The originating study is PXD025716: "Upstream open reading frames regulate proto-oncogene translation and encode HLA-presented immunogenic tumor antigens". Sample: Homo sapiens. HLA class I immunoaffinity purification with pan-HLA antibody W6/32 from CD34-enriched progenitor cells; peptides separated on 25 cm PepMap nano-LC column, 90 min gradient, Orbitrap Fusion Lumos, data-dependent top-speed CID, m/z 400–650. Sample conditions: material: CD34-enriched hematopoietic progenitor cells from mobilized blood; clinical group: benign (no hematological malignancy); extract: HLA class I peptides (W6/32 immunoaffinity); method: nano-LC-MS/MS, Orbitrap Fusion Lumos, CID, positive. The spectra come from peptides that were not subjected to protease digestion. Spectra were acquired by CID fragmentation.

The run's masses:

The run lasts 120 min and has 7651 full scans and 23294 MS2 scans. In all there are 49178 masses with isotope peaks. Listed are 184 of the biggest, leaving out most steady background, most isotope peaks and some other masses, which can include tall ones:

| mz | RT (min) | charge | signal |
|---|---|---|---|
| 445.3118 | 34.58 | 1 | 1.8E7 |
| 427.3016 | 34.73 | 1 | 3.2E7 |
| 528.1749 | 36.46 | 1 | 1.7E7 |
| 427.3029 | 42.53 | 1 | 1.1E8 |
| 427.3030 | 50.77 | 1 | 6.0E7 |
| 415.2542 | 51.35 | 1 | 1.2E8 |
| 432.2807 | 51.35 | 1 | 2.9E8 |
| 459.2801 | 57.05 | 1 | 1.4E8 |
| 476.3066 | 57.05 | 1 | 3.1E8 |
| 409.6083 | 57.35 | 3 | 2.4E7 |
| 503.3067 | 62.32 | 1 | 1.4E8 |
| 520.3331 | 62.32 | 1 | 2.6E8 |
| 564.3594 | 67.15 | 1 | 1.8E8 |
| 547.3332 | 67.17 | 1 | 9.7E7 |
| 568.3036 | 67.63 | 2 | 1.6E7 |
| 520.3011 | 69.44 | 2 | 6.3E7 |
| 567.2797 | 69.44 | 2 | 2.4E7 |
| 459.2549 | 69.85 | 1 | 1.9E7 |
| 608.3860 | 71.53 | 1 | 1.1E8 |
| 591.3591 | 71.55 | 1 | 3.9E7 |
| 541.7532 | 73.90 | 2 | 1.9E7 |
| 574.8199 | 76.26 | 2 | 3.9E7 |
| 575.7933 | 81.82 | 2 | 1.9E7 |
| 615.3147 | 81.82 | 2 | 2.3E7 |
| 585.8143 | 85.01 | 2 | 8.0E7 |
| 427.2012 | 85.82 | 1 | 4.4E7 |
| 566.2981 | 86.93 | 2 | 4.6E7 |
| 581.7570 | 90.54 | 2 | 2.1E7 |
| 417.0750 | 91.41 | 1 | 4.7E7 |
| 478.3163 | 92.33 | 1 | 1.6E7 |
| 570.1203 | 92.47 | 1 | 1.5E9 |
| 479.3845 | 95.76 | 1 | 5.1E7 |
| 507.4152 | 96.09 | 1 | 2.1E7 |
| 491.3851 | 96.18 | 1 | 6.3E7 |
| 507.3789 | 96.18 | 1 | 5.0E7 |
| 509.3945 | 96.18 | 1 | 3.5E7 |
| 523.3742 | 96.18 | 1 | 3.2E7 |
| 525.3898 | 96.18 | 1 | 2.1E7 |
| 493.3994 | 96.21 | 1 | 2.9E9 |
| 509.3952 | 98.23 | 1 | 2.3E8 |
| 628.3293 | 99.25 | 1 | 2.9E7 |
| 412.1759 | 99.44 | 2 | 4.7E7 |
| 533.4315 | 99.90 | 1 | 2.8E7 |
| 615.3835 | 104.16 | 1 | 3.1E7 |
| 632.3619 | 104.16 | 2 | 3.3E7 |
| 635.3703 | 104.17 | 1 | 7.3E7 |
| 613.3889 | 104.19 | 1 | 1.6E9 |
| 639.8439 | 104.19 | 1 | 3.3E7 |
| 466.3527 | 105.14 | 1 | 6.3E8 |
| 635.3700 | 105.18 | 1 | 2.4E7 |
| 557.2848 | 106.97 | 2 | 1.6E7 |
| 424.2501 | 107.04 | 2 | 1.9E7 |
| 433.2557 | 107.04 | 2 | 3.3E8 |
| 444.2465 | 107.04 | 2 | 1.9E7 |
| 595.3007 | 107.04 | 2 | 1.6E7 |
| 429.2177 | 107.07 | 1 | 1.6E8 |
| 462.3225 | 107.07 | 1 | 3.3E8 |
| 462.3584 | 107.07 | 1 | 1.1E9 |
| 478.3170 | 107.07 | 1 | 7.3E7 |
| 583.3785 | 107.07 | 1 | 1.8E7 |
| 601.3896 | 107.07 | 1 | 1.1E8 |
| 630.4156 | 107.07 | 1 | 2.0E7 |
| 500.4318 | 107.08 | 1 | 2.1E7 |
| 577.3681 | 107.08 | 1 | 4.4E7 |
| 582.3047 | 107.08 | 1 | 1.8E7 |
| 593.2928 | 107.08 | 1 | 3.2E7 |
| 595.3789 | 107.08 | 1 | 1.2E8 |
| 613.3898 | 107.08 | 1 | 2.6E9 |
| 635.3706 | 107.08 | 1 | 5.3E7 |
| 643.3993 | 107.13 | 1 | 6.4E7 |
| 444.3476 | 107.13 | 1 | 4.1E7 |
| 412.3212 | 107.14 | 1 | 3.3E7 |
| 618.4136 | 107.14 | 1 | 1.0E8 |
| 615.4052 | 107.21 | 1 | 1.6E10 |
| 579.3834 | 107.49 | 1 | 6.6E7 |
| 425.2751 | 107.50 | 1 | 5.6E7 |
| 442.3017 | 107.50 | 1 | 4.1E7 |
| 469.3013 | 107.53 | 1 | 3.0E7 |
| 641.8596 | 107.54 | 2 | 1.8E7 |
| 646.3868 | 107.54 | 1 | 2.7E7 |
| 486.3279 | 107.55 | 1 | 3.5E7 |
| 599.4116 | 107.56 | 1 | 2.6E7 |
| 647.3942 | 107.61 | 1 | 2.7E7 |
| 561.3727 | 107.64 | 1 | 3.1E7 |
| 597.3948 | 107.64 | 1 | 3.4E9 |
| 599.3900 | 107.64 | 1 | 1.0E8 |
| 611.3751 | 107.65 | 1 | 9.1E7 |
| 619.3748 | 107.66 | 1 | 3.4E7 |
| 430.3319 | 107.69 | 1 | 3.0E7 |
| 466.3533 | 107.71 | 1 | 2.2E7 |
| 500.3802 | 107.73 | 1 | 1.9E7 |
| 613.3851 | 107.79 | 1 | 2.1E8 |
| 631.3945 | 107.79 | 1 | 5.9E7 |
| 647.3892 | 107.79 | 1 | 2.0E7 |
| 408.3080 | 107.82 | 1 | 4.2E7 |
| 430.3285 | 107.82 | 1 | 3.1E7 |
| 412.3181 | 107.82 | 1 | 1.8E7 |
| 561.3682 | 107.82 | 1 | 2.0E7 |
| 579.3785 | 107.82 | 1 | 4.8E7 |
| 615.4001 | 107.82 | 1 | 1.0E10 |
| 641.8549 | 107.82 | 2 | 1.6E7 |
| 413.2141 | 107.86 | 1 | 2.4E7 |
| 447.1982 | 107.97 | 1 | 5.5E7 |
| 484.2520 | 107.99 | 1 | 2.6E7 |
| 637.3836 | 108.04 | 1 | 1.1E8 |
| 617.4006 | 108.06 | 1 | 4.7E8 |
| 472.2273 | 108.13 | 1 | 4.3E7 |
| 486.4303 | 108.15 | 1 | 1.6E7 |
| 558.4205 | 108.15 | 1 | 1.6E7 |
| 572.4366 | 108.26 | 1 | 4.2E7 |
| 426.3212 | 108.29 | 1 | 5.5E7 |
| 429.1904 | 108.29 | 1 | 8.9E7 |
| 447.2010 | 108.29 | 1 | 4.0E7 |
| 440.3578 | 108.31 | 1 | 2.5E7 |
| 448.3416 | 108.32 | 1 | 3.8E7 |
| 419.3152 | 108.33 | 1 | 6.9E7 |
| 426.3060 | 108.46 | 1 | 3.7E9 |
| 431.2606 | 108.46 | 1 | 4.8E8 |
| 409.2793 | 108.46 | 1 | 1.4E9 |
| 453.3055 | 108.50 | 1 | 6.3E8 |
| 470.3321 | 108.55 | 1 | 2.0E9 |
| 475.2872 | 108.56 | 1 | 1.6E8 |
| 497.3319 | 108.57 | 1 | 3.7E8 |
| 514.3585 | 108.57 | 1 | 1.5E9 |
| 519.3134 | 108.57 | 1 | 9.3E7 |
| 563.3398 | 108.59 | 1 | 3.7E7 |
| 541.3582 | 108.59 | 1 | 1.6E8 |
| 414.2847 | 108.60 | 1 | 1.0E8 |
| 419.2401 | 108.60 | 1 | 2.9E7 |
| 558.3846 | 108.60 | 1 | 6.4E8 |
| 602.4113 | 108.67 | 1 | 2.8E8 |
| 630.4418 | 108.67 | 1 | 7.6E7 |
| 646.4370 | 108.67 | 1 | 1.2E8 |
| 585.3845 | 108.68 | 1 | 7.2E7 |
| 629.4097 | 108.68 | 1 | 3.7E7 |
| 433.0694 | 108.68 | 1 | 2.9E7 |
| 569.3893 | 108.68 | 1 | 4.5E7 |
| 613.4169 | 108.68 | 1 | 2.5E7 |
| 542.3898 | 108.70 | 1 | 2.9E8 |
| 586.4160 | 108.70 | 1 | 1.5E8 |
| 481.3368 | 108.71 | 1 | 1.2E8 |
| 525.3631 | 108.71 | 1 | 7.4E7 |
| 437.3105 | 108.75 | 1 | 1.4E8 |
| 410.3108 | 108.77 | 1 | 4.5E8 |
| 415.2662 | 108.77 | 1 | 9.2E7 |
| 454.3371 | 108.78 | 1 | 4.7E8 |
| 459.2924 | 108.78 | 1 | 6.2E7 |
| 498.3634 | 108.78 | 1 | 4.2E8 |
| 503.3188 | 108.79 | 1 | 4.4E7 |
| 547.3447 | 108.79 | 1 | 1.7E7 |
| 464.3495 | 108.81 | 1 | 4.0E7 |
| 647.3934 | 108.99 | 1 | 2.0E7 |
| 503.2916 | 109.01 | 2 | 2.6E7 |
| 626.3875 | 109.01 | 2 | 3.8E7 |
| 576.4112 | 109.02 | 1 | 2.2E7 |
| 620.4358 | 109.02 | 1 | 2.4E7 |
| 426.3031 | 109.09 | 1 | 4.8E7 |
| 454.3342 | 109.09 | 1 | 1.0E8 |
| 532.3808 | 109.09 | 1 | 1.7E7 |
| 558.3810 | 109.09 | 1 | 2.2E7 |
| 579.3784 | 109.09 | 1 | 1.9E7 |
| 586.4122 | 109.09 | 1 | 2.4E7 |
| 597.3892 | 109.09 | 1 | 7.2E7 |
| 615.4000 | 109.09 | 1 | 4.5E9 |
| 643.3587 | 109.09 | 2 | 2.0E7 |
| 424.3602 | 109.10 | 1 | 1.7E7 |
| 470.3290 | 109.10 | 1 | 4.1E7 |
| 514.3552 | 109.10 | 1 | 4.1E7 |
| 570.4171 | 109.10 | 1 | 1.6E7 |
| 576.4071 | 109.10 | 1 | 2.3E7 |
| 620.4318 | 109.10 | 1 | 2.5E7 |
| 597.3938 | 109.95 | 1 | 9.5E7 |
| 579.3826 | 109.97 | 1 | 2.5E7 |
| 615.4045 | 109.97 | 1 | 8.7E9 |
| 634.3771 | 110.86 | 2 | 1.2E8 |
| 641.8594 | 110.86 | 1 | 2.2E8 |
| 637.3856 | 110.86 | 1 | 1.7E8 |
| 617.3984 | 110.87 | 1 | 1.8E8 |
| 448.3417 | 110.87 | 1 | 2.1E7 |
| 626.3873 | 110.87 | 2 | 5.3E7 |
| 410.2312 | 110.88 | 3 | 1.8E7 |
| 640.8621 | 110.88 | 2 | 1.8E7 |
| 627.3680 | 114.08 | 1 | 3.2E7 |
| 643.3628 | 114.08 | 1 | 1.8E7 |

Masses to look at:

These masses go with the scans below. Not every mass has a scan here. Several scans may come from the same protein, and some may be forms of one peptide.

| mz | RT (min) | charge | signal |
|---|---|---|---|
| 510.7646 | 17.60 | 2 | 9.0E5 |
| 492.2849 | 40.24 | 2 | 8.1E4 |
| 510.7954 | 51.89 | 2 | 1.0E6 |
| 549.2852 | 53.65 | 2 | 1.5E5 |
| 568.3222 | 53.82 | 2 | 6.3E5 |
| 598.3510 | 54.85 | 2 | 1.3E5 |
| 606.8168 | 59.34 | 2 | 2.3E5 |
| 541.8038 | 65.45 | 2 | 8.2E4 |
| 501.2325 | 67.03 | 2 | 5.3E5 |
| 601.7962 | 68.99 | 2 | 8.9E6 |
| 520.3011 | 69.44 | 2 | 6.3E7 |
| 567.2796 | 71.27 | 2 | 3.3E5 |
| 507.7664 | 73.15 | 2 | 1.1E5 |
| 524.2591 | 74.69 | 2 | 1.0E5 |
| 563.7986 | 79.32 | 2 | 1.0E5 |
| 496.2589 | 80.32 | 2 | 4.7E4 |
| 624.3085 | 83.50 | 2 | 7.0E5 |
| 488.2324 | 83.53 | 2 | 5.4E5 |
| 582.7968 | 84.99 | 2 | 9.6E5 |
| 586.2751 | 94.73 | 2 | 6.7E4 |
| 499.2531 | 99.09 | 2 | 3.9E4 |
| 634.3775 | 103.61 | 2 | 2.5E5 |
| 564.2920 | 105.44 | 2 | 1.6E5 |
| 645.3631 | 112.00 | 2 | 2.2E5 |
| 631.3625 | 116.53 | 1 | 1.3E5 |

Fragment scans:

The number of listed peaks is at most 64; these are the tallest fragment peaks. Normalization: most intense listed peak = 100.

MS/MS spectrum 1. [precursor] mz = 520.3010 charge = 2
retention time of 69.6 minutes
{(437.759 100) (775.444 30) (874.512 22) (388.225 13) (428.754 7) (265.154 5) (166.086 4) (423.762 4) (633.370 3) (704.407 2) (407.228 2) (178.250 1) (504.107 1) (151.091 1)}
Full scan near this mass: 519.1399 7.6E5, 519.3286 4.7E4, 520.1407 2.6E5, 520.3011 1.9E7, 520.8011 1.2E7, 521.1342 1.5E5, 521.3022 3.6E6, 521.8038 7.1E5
Possible identities:
1. RYLTVAAVF (confidence 99%)
Protein: Tubulin beta chain (TUBB, P07437) (or a close relative)
Matched peaks: {"166.086": "y1", "265.154": "y2", "407.228": "y4", "633.370": "b5", "704.407": "b6", "775.444": "b7", "388.225": "b7(2+)", "874.512": "b8", "437.759": "b8(2+)", "428.754": "b8-18(2+)"}

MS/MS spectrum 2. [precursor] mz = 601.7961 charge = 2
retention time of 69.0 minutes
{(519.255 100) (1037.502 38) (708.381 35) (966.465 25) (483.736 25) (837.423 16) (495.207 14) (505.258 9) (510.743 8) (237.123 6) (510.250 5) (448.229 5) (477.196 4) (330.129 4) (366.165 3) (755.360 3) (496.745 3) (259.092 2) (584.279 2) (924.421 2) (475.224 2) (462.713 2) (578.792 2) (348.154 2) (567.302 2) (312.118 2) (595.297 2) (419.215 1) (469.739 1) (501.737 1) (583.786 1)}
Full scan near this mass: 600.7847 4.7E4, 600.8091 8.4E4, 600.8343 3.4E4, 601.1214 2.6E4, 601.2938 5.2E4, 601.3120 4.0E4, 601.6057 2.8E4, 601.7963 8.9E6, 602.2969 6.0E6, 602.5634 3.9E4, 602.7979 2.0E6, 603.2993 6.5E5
Possible identities:
1. RYQFLEEAF (confidence 60%)
2. RYQFIEEAF (confidence 35%)
The sequence fits with Ile and with Leu.
Protein: E3 ubiquitin-protein ligase TRIM33 (TRIM33, Q9UPN9) (or a close relative)
Matched peaks, taking the likeliest candidate: {"237.123": "y2", "366.165": "y3", "495.207": "y4", "755.360": "y6", "448.229": "b3", "595.297": "b4", "708.381": "b5", "837.423": "b6", "419.215": "b6(2+)", "966.465": "b7", "483.736": "b7(2+)", "1037.502": "b8", "519.255": "b8(2+)", "348.154": "y3-18", "477.196": "y4-18", "475.224": "b7-17(2+)", "510.250": "b8-18(2+)", "510.743": "b8-17(2+)", "567.302": "a4", "259.092": "EE internal", "312.118": "EEA-18 internal", "330.129": "EEA internal"}

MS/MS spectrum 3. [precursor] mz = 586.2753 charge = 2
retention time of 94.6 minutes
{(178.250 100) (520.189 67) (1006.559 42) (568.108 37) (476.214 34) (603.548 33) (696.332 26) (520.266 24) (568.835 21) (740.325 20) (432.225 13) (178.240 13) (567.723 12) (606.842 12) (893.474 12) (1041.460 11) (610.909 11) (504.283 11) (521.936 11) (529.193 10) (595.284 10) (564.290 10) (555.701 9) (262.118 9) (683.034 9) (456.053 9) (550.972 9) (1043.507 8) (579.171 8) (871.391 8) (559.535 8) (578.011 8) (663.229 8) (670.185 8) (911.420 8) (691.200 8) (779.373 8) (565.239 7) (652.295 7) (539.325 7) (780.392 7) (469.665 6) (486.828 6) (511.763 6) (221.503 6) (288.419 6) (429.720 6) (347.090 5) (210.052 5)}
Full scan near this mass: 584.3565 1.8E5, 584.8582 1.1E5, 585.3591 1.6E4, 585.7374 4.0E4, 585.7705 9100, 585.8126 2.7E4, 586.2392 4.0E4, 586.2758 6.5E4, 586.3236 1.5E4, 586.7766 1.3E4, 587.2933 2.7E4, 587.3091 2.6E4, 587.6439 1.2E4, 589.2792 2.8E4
Possible identities:
1. NFDVTYNWI (confidence 98%)
Protein: Endoplasmic reticulum resident protein 44 (ERP44, Q9BS26)
Matched peaks: {"432.225": "y3", "595.284": "y4", "696.332": "y5", "262.118": "b2", "476.214": "b4", "740.325": "b6"}

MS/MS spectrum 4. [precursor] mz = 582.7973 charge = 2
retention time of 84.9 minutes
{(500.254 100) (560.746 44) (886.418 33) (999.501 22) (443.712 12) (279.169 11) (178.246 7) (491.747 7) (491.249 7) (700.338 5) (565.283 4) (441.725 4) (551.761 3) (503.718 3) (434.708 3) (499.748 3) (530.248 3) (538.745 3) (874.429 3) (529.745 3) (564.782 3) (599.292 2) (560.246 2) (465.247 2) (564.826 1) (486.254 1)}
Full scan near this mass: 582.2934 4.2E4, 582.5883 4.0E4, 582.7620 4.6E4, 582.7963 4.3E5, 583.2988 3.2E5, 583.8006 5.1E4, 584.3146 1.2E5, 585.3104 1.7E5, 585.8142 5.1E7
Possible identities:
1. HYALNTWLF (confidence 99%)
Protein: E3 ubiquitin-protein ligase RNF139 (RNF139, Q8WU17)
Matched peaks: {"279.169": "y2", "465.247": "y3", "599.292": "b5", "700.338": "b6", "886.418": "b7", "443.712": "b7(2+)", "999.501": "b8", "500.254": "b8(2+)", "434.708": "b7-18(2+)", "491.249": "b8-18(2+)", "491.747": "b8-18(2+) M+1"}

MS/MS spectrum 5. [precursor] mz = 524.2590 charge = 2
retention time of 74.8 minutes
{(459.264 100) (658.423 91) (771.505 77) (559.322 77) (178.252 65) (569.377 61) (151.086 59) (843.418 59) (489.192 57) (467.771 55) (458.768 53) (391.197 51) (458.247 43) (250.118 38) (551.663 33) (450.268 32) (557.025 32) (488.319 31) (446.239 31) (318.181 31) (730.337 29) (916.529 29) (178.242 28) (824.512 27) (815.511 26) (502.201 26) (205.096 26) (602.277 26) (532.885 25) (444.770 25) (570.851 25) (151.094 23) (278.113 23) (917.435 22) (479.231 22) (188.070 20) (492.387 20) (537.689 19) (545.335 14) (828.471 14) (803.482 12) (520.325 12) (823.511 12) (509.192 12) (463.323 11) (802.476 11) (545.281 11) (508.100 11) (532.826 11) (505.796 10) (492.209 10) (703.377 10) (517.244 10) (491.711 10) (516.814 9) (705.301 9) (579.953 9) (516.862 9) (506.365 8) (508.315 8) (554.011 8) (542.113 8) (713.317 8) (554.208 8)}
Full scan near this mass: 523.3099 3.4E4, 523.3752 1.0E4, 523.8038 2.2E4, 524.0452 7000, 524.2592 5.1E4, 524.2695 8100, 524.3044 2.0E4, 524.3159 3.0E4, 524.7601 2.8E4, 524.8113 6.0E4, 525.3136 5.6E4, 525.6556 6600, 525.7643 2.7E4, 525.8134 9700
Possible identities:
1. SEQGSLQLW (confidence 99%)
Protein: WD repeat-containing protein 36 (WDR36, Q8NI36)
Matched peaks: {"205.096": "y1", "318.181": "y2", "446.239": "y3", "559.322": "y4", "703.377": "y6", "489.192": "b5", "602.277": "b6", "730.337": "b7", "843.418": "b8"}
Likely co-fragmented peptide: NYIGISLRI, charge 2, m/z 524.81; its peaks: b2 278.113, b3 391.197, y4 488.319, y6 658.423, y7 771.505

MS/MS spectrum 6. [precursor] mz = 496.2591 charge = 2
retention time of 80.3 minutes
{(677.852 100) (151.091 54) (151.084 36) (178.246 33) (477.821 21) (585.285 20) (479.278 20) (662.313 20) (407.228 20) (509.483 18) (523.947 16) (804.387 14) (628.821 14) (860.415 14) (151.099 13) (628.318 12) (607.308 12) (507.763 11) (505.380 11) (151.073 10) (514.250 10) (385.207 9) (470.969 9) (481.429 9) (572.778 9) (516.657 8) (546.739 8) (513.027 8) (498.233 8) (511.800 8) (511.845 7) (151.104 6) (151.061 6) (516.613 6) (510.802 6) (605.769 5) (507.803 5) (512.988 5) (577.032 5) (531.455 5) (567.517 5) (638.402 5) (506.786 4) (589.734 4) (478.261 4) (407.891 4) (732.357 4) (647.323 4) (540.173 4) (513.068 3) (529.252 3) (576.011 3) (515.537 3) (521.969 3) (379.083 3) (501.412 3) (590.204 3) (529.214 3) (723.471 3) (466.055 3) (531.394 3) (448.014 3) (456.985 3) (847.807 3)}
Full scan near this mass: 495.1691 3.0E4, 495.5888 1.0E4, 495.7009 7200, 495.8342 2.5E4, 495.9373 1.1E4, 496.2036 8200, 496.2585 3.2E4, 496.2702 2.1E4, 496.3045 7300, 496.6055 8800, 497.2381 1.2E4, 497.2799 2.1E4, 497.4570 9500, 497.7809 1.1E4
Possible identities:
1. AEAIEAFQL (confidence 90%)
Protein: E3 ubiquitin-protein ligase UHRF2 (UHRF2, Q96PU4)
Matched peaks: {"407.228": "y3", "478.261": "y4", "607.308": "y5", "385.207": "b4", "514.250": "b5", "585.285": "b6", "732.357": "b7", "860.415": "b8"}

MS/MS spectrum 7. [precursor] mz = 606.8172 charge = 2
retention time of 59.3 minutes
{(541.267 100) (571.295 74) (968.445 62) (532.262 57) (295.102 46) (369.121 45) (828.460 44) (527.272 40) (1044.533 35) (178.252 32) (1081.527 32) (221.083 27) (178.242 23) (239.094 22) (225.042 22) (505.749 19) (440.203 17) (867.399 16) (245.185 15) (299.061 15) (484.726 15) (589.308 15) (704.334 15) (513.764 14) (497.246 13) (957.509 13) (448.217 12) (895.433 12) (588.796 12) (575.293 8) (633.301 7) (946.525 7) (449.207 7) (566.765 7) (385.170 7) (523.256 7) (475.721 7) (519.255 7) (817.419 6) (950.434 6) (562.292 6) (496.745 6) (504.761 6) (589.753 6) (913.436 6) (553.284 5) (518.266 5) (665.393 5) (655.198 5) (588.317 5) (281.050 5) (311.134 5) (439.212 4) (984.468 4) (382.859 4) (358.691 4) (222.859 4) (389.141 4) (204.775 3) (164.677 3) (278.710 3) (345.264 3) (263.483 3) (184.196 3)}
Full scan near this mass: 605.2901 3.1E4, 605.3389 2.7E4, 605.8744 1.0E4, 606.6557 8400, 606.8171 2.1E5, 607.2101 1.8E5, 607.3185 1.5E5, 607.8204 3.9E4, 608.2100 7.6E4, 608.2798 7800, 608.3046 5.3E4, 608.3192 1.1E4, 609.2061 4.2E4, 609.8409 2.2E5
Possible identities:
1. APSEYRYTLL (confidence 99%)
Protein: Endoplasmic reticulum resident protein 44 (ERP44, Q9BS26)
Matched peaks: {"245.185": "y2", "665.393": "y5", "828.460": "y6", "957.509": "y7", "1044.533": "y8", "571.295": "y9(2+)", "385.170": "b4", "704.334": "b6", "867.399": "b7", "968.445": "b8", "484.726": "b8(2+)", "1081.527": "b9", "541.267": "b9(2+)", "513.764": "y8-18(2+)", "562.292": "y9-18(2+)", "950.434": "b8-18", "475.721": "b8-18(2+)", "532.262": "b9-18(2+)", "633.301": "PSEYR internal"}

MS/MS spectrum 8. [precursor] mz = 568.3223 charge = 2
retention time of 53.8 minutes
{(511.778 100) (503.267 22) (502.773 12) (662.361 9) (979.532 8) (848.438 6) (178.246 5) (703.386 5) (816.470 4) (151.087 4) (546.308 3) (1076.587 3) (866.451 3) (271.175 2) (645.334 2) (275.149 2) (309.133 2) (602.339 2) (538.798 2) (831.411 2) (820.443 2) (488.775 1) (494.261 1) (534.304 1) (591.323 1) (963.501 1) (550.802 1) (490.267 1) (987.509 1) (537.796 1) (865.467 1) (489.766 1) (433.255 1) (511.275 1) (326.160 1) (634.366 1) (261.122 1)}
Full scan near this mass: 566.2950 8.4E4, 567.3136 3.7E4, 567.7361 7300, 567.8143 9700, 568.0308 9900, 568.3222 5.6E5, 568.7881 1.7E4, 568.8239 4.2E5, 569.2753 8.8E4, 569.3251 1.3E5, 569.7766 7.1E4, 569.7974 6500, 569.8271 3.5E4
Possible identities:
1. RYLTGAWRL (confidence 99%)
Protein: Dolichyl-phosphate beta-glucosyltransferase (ALG5, Q9Y673)
Matched peaks: {"602.339": "y5", "703.386": "y6", "816.470": "y7", "979.532": "y8", "490.267": "y8(2+)", "433.255": "b3", "534.304": "b4", "591.323": "b5", "662.361": "b6", "848.438": "b7", "502.773": "b8(2+)", "271.175": "y2-17", "645.334": "b6-17", "831.411": "b7-17", "987.509": "b8-17", "494.261": "b8-17(2+)", "634.366": "a6", "820.443": "a7"}

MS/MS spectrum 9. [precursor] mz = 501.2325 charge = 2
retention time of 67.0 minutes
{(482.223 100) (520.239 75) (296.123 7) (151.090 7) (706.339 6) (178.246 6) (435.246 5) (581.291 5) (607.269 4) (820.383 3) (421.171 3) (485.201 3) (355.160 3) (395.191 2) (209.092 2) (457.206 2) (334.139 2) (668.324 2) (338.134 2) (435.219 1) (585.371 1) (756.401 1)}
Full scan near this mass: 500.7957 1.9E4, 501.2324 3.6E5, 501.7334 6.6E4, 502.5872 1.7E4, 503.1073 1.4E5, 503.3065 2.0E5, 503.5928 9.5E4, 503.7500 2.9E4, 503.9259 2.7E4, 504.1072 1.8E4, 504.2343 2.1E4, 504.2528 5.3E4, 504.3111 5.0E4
Possible identities:
1. GEFSVSVNY (confidence 99%)
Protein: GRB2-related adapter protein (GRAP, Q13588)
Matched peaks: {"296.123": "y2", "395.191": "y3", "482.223": "y4", "581.291": "y5", "668.324": "y6", "334.139": "b3", "421.171": "b4", "520.239": "b5", "607.269": "b6", "706.339": "b7", "820.383": "b8"}

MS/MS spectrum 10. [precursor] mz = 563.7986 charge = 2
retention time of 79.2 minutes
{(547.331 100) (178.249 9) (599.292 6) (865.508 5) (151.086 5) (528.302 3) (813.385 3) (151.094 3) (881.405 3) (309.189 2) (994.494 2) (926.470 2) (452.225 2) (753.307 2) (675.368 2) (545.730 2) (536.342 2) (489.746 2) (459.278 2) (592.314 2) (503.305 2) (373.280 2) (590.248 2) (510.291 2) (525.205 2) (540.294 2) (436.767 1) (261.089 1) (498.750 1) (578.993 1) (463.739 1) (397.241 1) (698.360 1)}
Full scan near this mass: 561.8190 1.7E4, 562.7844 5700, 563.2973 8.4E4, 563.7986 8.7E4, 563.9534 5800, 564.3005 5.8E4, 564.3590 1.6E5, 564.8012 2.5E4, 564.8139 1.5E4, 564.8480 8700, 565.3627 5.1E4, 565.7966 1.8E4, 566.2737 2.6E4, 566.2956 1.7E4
Possible identities:
1. SLLDVFYNR (confidence 90%)
Protein: T-cell activation inhibitor, mitochondrial (TCAIM, Q8N3R3)
Matched peaks: {"452.225": "y3", "599.292": "y4", "698.360": "y5", "813.385": "y6", "926.470": "y7", "463.739": "y7(2+)", "528.302": "b5", "675.368": "b6", "510.291": "b5-18"}

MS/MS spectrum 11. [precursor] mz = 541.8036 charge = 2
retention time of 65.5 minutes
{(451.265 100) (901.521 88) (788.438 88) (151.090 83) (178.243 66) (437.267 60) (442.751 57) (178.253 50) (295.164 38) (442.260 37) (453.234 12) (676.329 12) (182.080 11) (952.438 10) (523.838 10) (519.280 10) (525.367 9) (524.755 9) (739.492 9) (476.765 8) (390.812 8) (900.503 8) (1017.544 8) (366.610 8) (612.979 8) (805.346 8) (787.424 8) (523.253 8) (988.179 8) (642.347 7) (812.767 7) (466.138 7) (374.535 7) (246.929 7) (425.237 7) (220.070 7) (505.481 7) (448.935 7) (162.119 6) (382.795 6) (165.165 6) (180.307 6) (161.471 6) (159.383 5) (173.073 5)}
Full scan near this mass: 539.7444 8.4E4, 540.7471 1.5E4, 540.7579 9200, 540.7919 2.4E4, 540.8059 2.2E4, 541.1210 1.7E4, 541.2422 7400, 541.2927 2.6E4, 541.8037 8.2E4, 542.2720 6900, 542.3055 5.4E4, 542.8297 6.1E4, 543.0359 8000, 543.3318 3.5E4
Possible identities: no confident match

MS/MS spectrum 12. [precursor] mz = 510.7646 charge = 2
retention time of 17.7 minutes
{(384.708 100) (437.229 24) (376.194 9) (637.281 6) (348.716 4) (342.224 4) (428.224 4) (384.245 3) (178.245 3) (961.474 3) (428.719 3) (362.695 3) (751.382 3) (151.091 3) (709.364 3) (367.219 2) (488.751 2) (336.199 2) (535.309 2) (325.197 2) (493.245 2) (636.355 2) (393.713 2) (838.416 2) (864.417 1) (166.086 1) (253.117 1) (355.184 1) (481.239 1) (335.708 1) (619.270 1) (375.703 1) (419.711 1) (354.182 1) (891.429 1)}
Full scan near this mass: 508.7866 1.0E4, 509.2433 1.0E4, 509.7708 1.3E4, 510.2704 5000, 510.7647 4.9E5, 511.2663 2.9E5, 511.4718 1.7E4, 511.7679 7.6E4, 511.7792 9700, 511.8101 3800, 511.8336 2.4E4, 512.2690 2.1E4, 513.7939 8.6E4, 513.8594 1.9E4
Possible identities:
1. RARPATDSF (confidence 99%)
Protein: Eukaryotic translation initiation factor 4B (EIF4B, P23588)
Matched peaks: {"166.086": "y1", "253.117": "y2", "637.281": "y6", "864.417": "y8", "384.245": "b3", "384.708": "b7(2+)", "428.224": "b8(2+)", "619.270": "y6-18", "367.219": "b3-17", "535.309": "b5-17", "636.355": "b6-17", "751.382": "b7-17", "375.703": "b7-18(2+)", "376.194": "b7-17(2+)", "838.416": "b8-17", "419.711": "b8-17(2+)", "325.197": "ARP internal"}

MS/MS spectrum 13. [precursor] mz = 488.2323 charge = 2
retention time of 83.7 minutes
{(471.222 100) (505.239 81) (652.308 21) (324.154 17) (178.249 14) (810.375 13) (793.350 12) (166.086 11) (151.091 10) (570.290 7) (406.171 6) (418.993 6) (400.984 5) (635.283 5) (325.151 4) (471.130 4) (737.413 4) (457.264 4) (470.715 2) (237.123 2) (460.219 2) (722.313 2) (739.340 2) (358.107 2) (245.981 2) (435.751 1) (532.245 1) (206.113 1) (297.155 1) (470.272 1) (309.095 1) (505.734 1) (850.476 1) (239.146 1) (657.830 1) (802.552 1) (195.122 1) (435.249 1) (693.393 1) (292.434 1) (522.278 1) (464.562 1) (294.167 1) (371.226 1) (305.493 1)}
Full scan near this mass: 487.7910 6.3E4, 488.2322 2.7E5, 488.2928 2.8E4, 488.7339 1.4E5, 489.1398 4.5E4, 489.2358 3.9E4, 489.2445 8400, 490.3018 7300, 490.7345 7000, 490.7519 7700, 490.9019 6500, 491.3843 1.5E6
Possible identities:
1. AYGNVFSAF (confidence 99%)
Protein: WD repeat-containing protein 36 (WDR36, Q8NI36)
Matched peaks: {"166.086": "y1", "237.123": "y2", "324.154": "y3", "471.222": "y4", "570.290": "y5", "406.171": "b4", "505.239": "b5", "652.308": "b6", "739.340": "b7", "810.375": "b8", "635.283": "b6-17", "722.313": "b7-17", "793.350": "b8-17"}

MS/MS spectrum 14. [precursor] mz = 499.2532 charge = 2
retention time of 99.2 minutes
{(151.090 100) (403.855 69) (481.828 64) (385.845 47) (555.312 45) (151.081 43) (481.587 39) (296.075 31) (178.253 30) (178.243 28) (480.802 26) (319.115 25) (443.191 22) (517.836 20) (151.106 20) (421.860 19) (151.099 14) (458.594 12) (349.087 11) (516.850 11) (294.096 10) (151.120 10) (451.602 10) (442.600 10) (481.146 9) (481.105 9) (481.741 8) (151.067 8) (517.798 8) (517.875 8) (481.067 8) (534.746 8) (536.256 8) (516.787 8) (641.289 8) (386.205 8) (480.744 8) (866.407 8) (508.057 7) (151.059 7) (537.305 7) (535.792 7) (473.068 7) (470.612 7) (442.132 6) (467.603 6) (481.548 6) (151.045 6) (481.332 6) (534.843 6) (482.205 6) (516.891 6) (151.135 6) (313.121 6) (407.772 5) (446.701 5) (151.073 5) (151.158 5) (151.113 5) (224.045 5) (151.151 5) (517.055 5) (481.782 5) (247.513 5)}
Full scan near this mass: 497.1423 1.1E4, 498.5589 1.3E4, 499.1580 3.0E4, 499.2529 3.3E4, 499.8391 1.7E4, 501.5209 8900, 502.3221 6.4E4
Possible identities:
1. [Gln->pyro-Glu]-QPSFPTPQL (confidence 90%)
Protein: Bromo adjacent homology domain-containing 1 protein (BAHD1, Q8TBE0)
Matched peaks: {"555.312": "y5", "443.191": "b4", "641.289": "b6", "866.407": "b8", "537.305": "y5-18"}

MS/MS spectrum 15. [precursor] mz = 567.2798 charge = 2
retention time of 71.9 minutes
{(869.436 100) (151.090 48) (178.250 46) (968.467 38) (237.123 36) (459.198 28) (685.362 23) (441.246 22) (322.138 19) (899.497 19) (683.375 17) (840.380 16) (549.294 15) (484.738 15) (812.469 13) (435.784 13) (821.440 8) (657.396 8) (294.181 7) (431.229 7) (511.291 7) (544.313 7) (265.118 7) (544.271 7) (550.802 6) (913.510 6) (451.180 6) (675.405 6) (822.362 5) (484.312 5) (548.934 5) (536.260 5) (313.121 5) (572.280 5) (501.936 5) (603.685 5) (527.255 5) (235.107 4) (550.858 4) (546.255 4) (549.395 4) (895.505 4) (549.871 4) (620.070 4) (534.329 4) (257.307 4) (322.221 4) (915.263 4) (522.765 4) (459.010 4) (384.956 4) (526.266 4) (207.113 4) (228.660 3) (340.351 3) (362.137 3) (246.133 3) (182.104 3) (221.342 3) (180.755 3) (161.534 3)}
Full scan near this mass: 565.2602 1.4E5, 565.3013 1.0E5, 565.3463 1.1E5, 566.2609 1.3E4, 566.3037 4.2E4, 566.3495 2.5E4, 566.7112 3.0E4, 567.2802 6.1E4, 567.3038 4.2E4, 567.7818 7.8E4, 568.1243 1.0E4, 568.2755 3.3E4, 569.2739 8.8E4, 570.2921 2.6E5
Possible identities:
1. TYGEIFEKF (confidence 98%)
Protein: NADH dehydrogenase [ubiquinone] 1 subunit C2 (NDUFC2, O95298)
Matched peaks: {"294.181": "y2", "683.375": "y5", "869.436": "y7", "265.118": "b2", "322.138": "b3", "451.180": "b4", "840.380": "b7", "968.467": "b8", "484.738": "b8(2+)", "546.255": "b5-18", "822.362": "b7-18", "237.123": "a2"}

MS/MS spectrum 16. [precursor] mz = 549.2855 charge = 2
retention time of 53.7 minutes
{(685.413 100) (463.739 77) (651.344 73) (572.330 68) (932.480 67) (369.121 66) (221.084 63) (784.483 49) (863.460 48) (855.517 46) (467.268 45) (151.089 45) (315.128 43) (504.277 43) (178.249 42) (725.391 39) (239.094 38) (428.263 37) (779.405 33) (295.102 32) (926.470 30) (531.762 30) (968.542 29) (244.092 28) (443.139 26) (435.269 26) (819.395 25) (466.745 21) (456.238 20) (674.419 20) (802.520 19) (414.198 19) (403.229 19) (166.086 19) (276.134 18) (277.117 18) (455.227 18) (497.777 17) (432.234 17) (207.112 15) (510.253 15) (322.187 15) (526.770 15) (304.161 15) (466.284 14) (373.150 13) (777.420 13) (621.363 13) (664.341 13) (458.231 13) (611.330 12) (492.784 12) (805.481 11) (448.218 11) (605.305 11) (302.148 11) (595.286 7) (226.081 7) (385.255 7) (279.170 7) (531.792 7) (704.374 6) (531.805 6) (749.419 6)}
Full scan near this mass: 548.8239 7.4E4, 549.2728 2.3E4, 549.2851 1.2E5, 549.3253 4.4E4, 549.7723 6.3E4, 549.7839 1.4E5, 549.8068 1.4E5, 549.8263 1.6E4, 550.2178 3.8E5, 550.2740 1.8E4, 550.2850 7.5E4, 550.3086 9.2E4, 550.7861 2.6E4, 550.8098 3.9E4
Possible identities:
1. AYNQKVDLF (confidence 99%)
Protein: eIF-2-alpha kinase GCN2 (EIF2AK4, Q9P2K8)
Matched peaks: {"166.086": "y1", "279.170": "y2", "621.363": "y5", "749.419": "y6", "863.460": "y7", "432.234": "y7(2+)", "605.305": "b5", "704.374": "b6", "819.395": "b7", "932.480": "b8", "466.745": "b8(2+)", "458.231": "b8-17(2+)", "207.112": "a2"}
Likely co-fragmented peptide: KYGIVLKEF, charge 2, m/z 548.82; its peaks: b6 674.419, b7 802.520, y7 805.481, y8 968.542

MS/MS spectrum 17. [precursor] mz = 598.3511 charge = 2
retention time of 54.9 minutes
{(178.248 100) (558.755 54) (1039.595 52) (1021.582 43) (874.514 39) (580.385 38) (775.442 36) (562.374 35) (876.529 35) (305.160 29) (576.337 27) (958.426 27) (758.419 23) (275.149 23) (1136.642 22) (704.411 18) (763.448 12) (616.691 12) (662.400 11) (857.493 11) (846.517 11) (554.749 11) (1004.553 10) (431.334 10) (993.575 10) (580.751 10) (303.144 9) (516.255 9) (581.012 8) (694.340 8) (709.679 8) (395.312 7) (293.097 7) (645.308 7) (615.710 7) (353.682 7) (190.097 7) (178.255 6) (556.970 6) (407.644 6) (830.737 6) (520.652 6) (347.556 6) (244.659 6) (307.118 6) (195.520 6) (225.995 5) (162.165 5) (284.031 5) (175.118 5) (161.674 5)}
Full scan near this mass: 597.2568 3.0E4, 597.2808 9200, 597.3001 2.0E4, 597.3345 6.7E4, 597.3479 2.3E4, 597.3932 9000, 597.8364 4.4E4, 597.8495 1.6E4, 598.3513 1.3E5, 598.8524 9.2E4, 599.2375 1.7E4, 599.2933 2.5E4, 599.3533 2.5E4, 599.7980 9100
Relative to scan 1, the neutral mass is about 156.10 Da heavier. The peaks in common include that scan's b6, b7 and b8.
Possible identities:
1. RYLTVAAVFR (confidence 99%)
Protein: Tubulin beta chain (TUBB, P07437) (or a close relative)
Matched peaks: {"175.118": "y1", "662.400": "y6", "763.448": "y7", "876.529": "y8", "1039.595": "y9", "704.411": "b6", "775.442": "b7", "874.514": "b8", "1021.582": "b9", "305.160": "y2-17", "303.144": "b2-17", "758.419": "b7-17", "857.493": "b8-17", "1004.553": "b9-17", "846.517": "a8"}

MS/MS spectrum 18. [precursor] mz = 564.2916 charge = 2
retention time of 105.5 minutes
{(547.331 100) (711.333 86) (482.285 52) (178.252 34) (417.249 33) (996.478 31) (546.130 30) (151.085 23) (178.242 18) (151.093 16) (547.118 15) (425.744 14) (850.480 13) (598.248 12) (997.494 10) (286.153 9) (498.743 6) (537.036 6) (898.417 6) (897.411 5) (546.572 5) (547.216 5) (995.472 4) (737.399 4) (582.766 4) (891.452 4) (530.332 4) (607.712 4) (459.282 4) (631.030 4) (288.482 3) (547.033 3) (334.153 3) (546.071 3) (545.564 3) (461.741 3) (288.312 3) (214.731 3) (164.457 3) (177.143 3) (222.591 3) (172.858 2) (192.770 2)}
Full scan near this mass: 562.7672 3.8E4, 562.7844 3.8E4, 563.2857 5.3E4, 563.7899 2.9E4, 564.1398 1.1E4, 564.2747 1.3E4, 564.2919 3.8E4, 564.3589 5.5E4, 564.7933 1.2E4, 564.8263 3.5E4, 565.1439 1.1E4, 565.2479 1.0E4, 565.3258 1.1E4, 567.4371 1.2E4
Possible identities:
1. YYGDVIWVI (confidence 98%)
Protein: Protein ILRUN (ILRUN, Q9H6K1)
Matched peaks: {"417.249": "y3", "530.332": "y4", "598.248": "b5", "711.333": "b6", "897.411": "b7", "996.478": "b8", "898.417": "b7 M+1"}

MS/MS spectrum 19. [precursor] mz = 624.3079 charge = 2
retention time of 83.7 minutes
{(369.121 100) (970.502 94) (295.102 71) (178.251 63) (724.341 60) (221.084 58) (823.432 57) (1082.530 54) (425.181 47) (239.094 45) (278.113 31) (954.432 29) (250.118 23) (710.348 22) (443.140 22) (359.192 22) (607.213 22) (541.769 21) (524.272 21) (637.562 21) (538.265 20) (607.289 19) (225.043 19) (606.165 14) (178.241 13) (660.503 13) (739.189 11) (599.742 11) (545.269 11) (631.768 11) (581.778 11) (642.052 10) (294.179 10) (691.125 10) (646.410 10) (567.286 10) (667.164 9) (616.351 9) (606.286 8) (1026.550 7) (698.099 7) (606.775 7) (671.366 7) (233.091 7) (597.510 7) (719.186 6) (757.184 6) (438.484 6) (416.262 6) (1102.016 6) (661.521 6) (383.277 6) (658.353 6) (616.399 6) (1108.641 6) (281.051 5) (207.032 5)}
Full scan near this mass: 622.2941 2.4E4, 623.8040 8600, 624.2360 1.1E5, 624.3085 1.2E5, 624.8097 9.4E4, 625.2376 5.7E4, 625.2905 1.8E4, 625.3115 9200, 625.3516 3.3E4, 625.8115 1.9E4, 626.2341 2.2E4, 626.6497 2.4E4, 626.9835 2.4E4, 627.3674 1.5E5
Possible identities:
1. NYFLWTEKF (confidence 99%)
Protein: GRB2-related adapter protein 2 (GRAP2, O75791)
Matched peaks: {"294.179": "y2", "524.272": "y4", "710.348": "y5", "823.432": "y6", "970.502": "y7", "567.286": "y8(2+)", "278.113": "b2", "425.181": "b3", "538.265": "b4", "724.341": "b5", "954.432": "b7", "1082.530": "b8", "541.769": "b8(2+)", "250.118": "a2", "359.192": "TEK internal", "545.269": "WTEK internal"}

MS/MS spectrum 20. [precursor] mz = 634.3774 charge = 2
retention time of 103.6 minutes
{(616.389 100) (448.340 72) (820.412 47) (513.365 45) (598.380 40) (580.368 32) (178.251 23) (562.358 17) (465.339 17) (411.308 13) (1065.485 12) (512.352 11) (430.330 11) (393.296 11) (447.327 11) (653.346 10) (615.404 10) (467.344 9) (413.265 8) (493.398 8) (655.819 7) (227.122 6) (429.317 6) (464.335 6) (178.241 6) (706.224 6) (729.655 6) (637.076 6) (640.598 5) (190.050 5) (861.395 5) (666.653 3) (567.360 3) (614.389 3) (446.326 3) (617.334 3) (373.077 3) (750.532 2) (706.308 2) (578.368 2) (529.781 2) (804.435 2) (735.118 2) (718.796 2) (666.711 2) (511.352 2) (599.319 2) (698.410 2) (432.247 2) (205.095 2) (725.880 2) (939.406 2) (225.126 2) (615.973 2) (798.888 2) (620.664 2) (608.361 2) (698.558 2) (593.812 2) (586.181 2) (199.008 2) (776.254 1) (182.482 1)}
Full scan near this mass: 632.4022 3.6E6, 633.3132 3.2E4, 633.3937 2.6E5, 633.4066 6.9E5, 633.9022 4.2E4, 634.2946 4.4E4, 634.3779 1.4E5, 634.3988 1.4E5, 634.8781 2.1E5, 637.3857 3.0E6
Possible identities: not identified

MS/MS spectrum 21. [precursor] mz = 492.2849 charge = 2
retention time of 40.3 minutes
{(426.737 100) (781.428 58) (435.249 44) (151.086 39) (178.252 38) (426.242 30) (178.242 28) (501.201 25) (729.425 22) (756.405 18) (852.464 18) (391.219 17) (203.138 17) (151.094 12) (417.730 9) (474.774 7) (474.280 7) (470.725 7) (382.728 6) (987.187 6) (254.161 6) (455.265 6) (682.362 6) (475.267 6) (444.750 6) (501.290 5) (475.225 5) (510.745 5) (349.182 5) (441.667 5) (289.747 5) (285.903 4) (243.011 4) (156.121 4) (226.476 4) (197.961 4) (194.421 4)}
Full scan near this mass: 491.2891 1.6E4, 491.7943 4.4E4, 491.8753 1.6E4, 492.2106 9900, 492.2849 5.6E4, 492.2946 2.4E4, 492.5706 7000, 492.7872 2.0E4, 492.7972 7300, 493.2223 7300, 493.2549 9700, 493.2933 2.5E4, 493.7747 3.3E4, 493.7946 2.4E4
Possible identities:
1. RPNGVSAVAL (confidence 80%)
Protein: Splicing factor C9orf78 (C9orf78, Q9NZ63), if the peptide is right
Matched peaks: {"203.138": "y2", "254.161": "b2", "682.362": "b7", "781.428": "b8", "391.219": "b8(2+)", "852.464": "b9", "426.737": "b9(2+)", "417.730": "b9-18(2+)"}

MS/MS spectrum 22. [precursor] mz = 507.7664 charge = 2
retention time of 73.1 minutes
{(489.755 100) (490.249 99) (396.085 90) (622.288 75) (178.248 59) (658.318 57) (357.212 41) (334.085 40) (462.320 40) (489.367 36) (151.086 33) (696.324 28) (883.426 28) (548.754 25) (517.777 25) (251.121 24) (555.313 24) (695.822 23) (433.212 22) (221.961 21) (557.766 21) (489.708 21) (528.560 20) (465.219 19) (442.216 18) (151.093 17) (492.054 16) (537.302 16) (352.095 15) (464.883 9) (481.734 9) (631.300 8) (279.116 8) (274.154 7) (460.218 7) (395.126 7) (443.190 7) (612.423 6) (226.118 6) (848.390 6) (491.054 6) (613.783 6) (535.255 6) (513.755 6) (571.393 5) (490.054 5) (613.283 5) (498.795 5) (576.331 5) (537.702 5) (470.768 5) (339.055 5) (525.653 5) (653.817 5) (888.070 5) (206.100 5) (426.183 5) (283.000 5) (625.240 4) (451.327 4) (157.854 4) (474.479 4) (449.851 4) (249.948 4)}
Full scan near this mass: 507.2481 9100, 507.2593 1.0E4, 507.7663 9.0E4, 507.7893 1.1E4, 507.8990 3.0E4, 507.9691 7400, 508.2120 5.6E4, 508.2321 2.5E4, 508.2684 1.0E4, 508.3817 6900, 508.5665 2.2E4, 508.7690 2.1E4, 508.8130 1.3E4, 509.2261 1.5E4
Relative to scan 14, the neutral mass is about 17.03 Da heavier. The peaks in common include that scan's y5. Moved by the same mass: that scan's b4 to 460.218, b6 to 658.318, b8 to 883.426.
Possible identities:
1. QPSFPTPQL (confidence 98%)
Protein: Bromo adjacent homology domain-containing 1 protein (BAHD1, Q8TBE0)
Matched peaks: {"357.212": "y3", "555.313": "y5", "226.118": "b2", "460.218": "b4", "658.318": "b6", "883.426": "b8", "537.302": "y5-18", "443.190": "b4-17"}

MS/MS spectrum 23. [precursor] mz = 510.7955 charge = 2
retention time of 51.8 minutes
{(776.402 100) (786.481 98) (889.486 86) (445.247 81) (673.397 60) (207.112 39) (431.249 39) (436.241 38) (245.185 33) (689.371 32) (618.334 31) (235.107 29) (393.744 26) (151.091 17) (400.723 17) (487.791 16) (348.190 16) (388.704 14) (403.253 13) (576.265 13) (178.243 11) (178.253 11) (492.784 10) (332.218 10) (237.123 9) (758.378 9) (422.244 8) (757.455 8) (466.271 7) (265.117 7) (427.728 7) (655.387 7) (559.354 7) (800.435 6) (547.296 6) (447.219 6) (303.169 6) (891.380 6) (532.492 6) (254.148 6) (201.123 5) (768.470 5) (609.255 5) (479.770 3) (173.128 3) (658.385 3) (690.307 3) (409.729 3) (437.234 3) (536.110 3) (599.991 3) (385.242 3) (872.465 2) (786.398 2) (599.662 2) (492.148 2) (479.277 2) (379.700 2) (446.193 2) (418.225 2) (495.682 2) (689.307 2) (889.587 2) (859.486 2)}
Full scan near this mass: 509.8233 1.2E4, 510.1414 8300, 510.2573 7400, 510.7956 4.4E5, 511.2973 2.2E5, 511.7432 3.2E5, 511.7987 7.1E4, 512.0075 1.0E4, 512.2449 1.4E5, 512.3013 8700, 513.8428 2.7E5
Possible identities:
1. AYINRASLL (confidence 99%)
Protein: COP9 signalosome complex subunit 4 (COPS4, Q9BT78)
Matched peaks: {"245.185": "y2", "332.218": "y3", "403.253": "y4", "559.354": "y5", "673.397": "y6", "786.481": "y7", "393.744": "y7(2+)", "235.107": "b2", "348.190": "b3", "618.334": "b5", "689.371": "b6", "776.402": "b7", "388.704": "b7(2+)", "889.486": "b8", "445.247": "b8(2+)", "385.242": "y4-18", "655.387": "y6-18", "768.470": "y7-18", "466.271": "y8-18(2+)", "379.700": "b7-18(2+)", "872.465": "b8-17", "436.241": "b8-18(2+)", "207.112": "a2", "173.128": "SL-28 internal", "201.123": "SL internal", "547.296": "YINR internal"}
Likely co-fragmented peptide: TYPDVNNSI, charge 2, m/z 511.74; its peaks: b2 265.117, y4 447.219, b5 576.265, b6 690.307, b8 891.380

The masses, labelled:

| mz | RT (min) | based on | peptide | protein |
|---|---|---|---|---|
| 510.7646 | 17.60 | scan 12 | RARPATDSF | EIF4B |
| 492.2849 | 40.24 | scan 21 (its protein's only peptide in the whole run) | RPNGVSAVAL (uncertain) | C9orf78, if the peptide is right (rests on one peptide) |
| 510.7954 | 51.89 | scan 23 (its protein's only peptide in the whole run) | AYINRASLL | COPS4 (rests on one peptide) |
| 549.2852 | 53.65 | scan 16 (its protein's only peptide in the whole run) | AYNQKVDLF | EIF2AK4 (rests on one peptide) |
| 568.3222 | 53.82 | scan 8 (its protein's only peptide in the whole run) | RYLTGAWRL | ALG5 (rests on one peptide) |
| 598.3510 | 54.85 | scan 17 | RYLTVAAVFR | TUBB (or a close relative) |
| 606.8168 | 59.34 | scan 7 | APSEYRYTLL | ERP44 |
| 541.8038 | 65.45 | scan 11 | unknown | - |
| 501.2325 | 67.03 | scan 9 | GEFSVSVNY | GRAP |
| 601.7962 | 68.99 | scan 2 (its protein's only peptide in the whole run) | RYQFLEEAF (I or L uncertain) | TRIM33 (or a close relative) (rests on one peptide) |
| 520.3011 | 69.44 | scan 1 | RYLTVAAVF | TUBB (or a close relative) |
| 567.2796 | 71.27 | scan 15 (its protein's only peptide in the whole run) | TYGEIFEKF | NDUFC2 (rests on one peptide) |
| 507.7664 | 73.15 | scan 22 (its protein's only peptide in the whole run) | QPSFPTPQL | BAHD1 (rests on one peptide) |
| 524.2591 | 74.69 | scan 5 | SEQGSLQLW | WDR36 |
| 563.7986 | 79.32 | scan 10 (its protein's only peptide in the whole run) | SLLDVFYNR | TCAIM (rests on one peptide) |
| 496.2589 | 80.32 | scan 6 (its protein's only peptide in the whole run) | AEAIEAFQL | UHRF2 (rests on one peptide) |
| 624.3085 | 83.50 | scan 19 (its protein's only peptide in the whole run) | NYFLWTEKF | GRAP2 (rests on one peptide) |
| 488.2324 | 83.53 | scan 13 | AYGNVFSAF | WDR36 |
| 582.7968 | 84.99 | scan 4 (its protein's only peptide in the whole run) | HYALNTWLF | RNF139 (rests on one peptide) |
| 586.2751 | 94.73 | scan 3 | NFDVTYNWI | ERP44 |
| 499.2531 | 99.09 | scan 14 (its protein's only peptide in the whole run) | [Gln->pyro-Glu]-QPSFPTPQL | BAHD1 (rests on one peptide) |
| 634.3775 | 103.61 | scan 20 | unknown | - |
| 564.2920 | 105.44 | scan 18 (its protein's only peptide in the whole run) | YYGDVIWVI | ILRUN (rests on one peptide) |
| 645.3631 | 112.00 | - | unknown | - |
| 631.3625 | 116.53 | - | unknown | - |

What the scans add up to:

- Scans 1 and 17: 2 peptides of Tubulin beta chain (TUBB, P07437). These scans cover residues 309-318 of its 444 residues. Each could also come from a close relative.
- Scans 3 and 7: 2 peptides of Endoplasmic reticulum resident protein 44 (ERP44, Q9BS26). These scans cover residues 229-237 and 391-400 of its 406 residues.
- Scans 5 and 13: 2 peptides of WD repeat-containing protein 36 (WDR36, Q8NI36). These scans cover residues 84-92 and 168-176 of its 895 residues.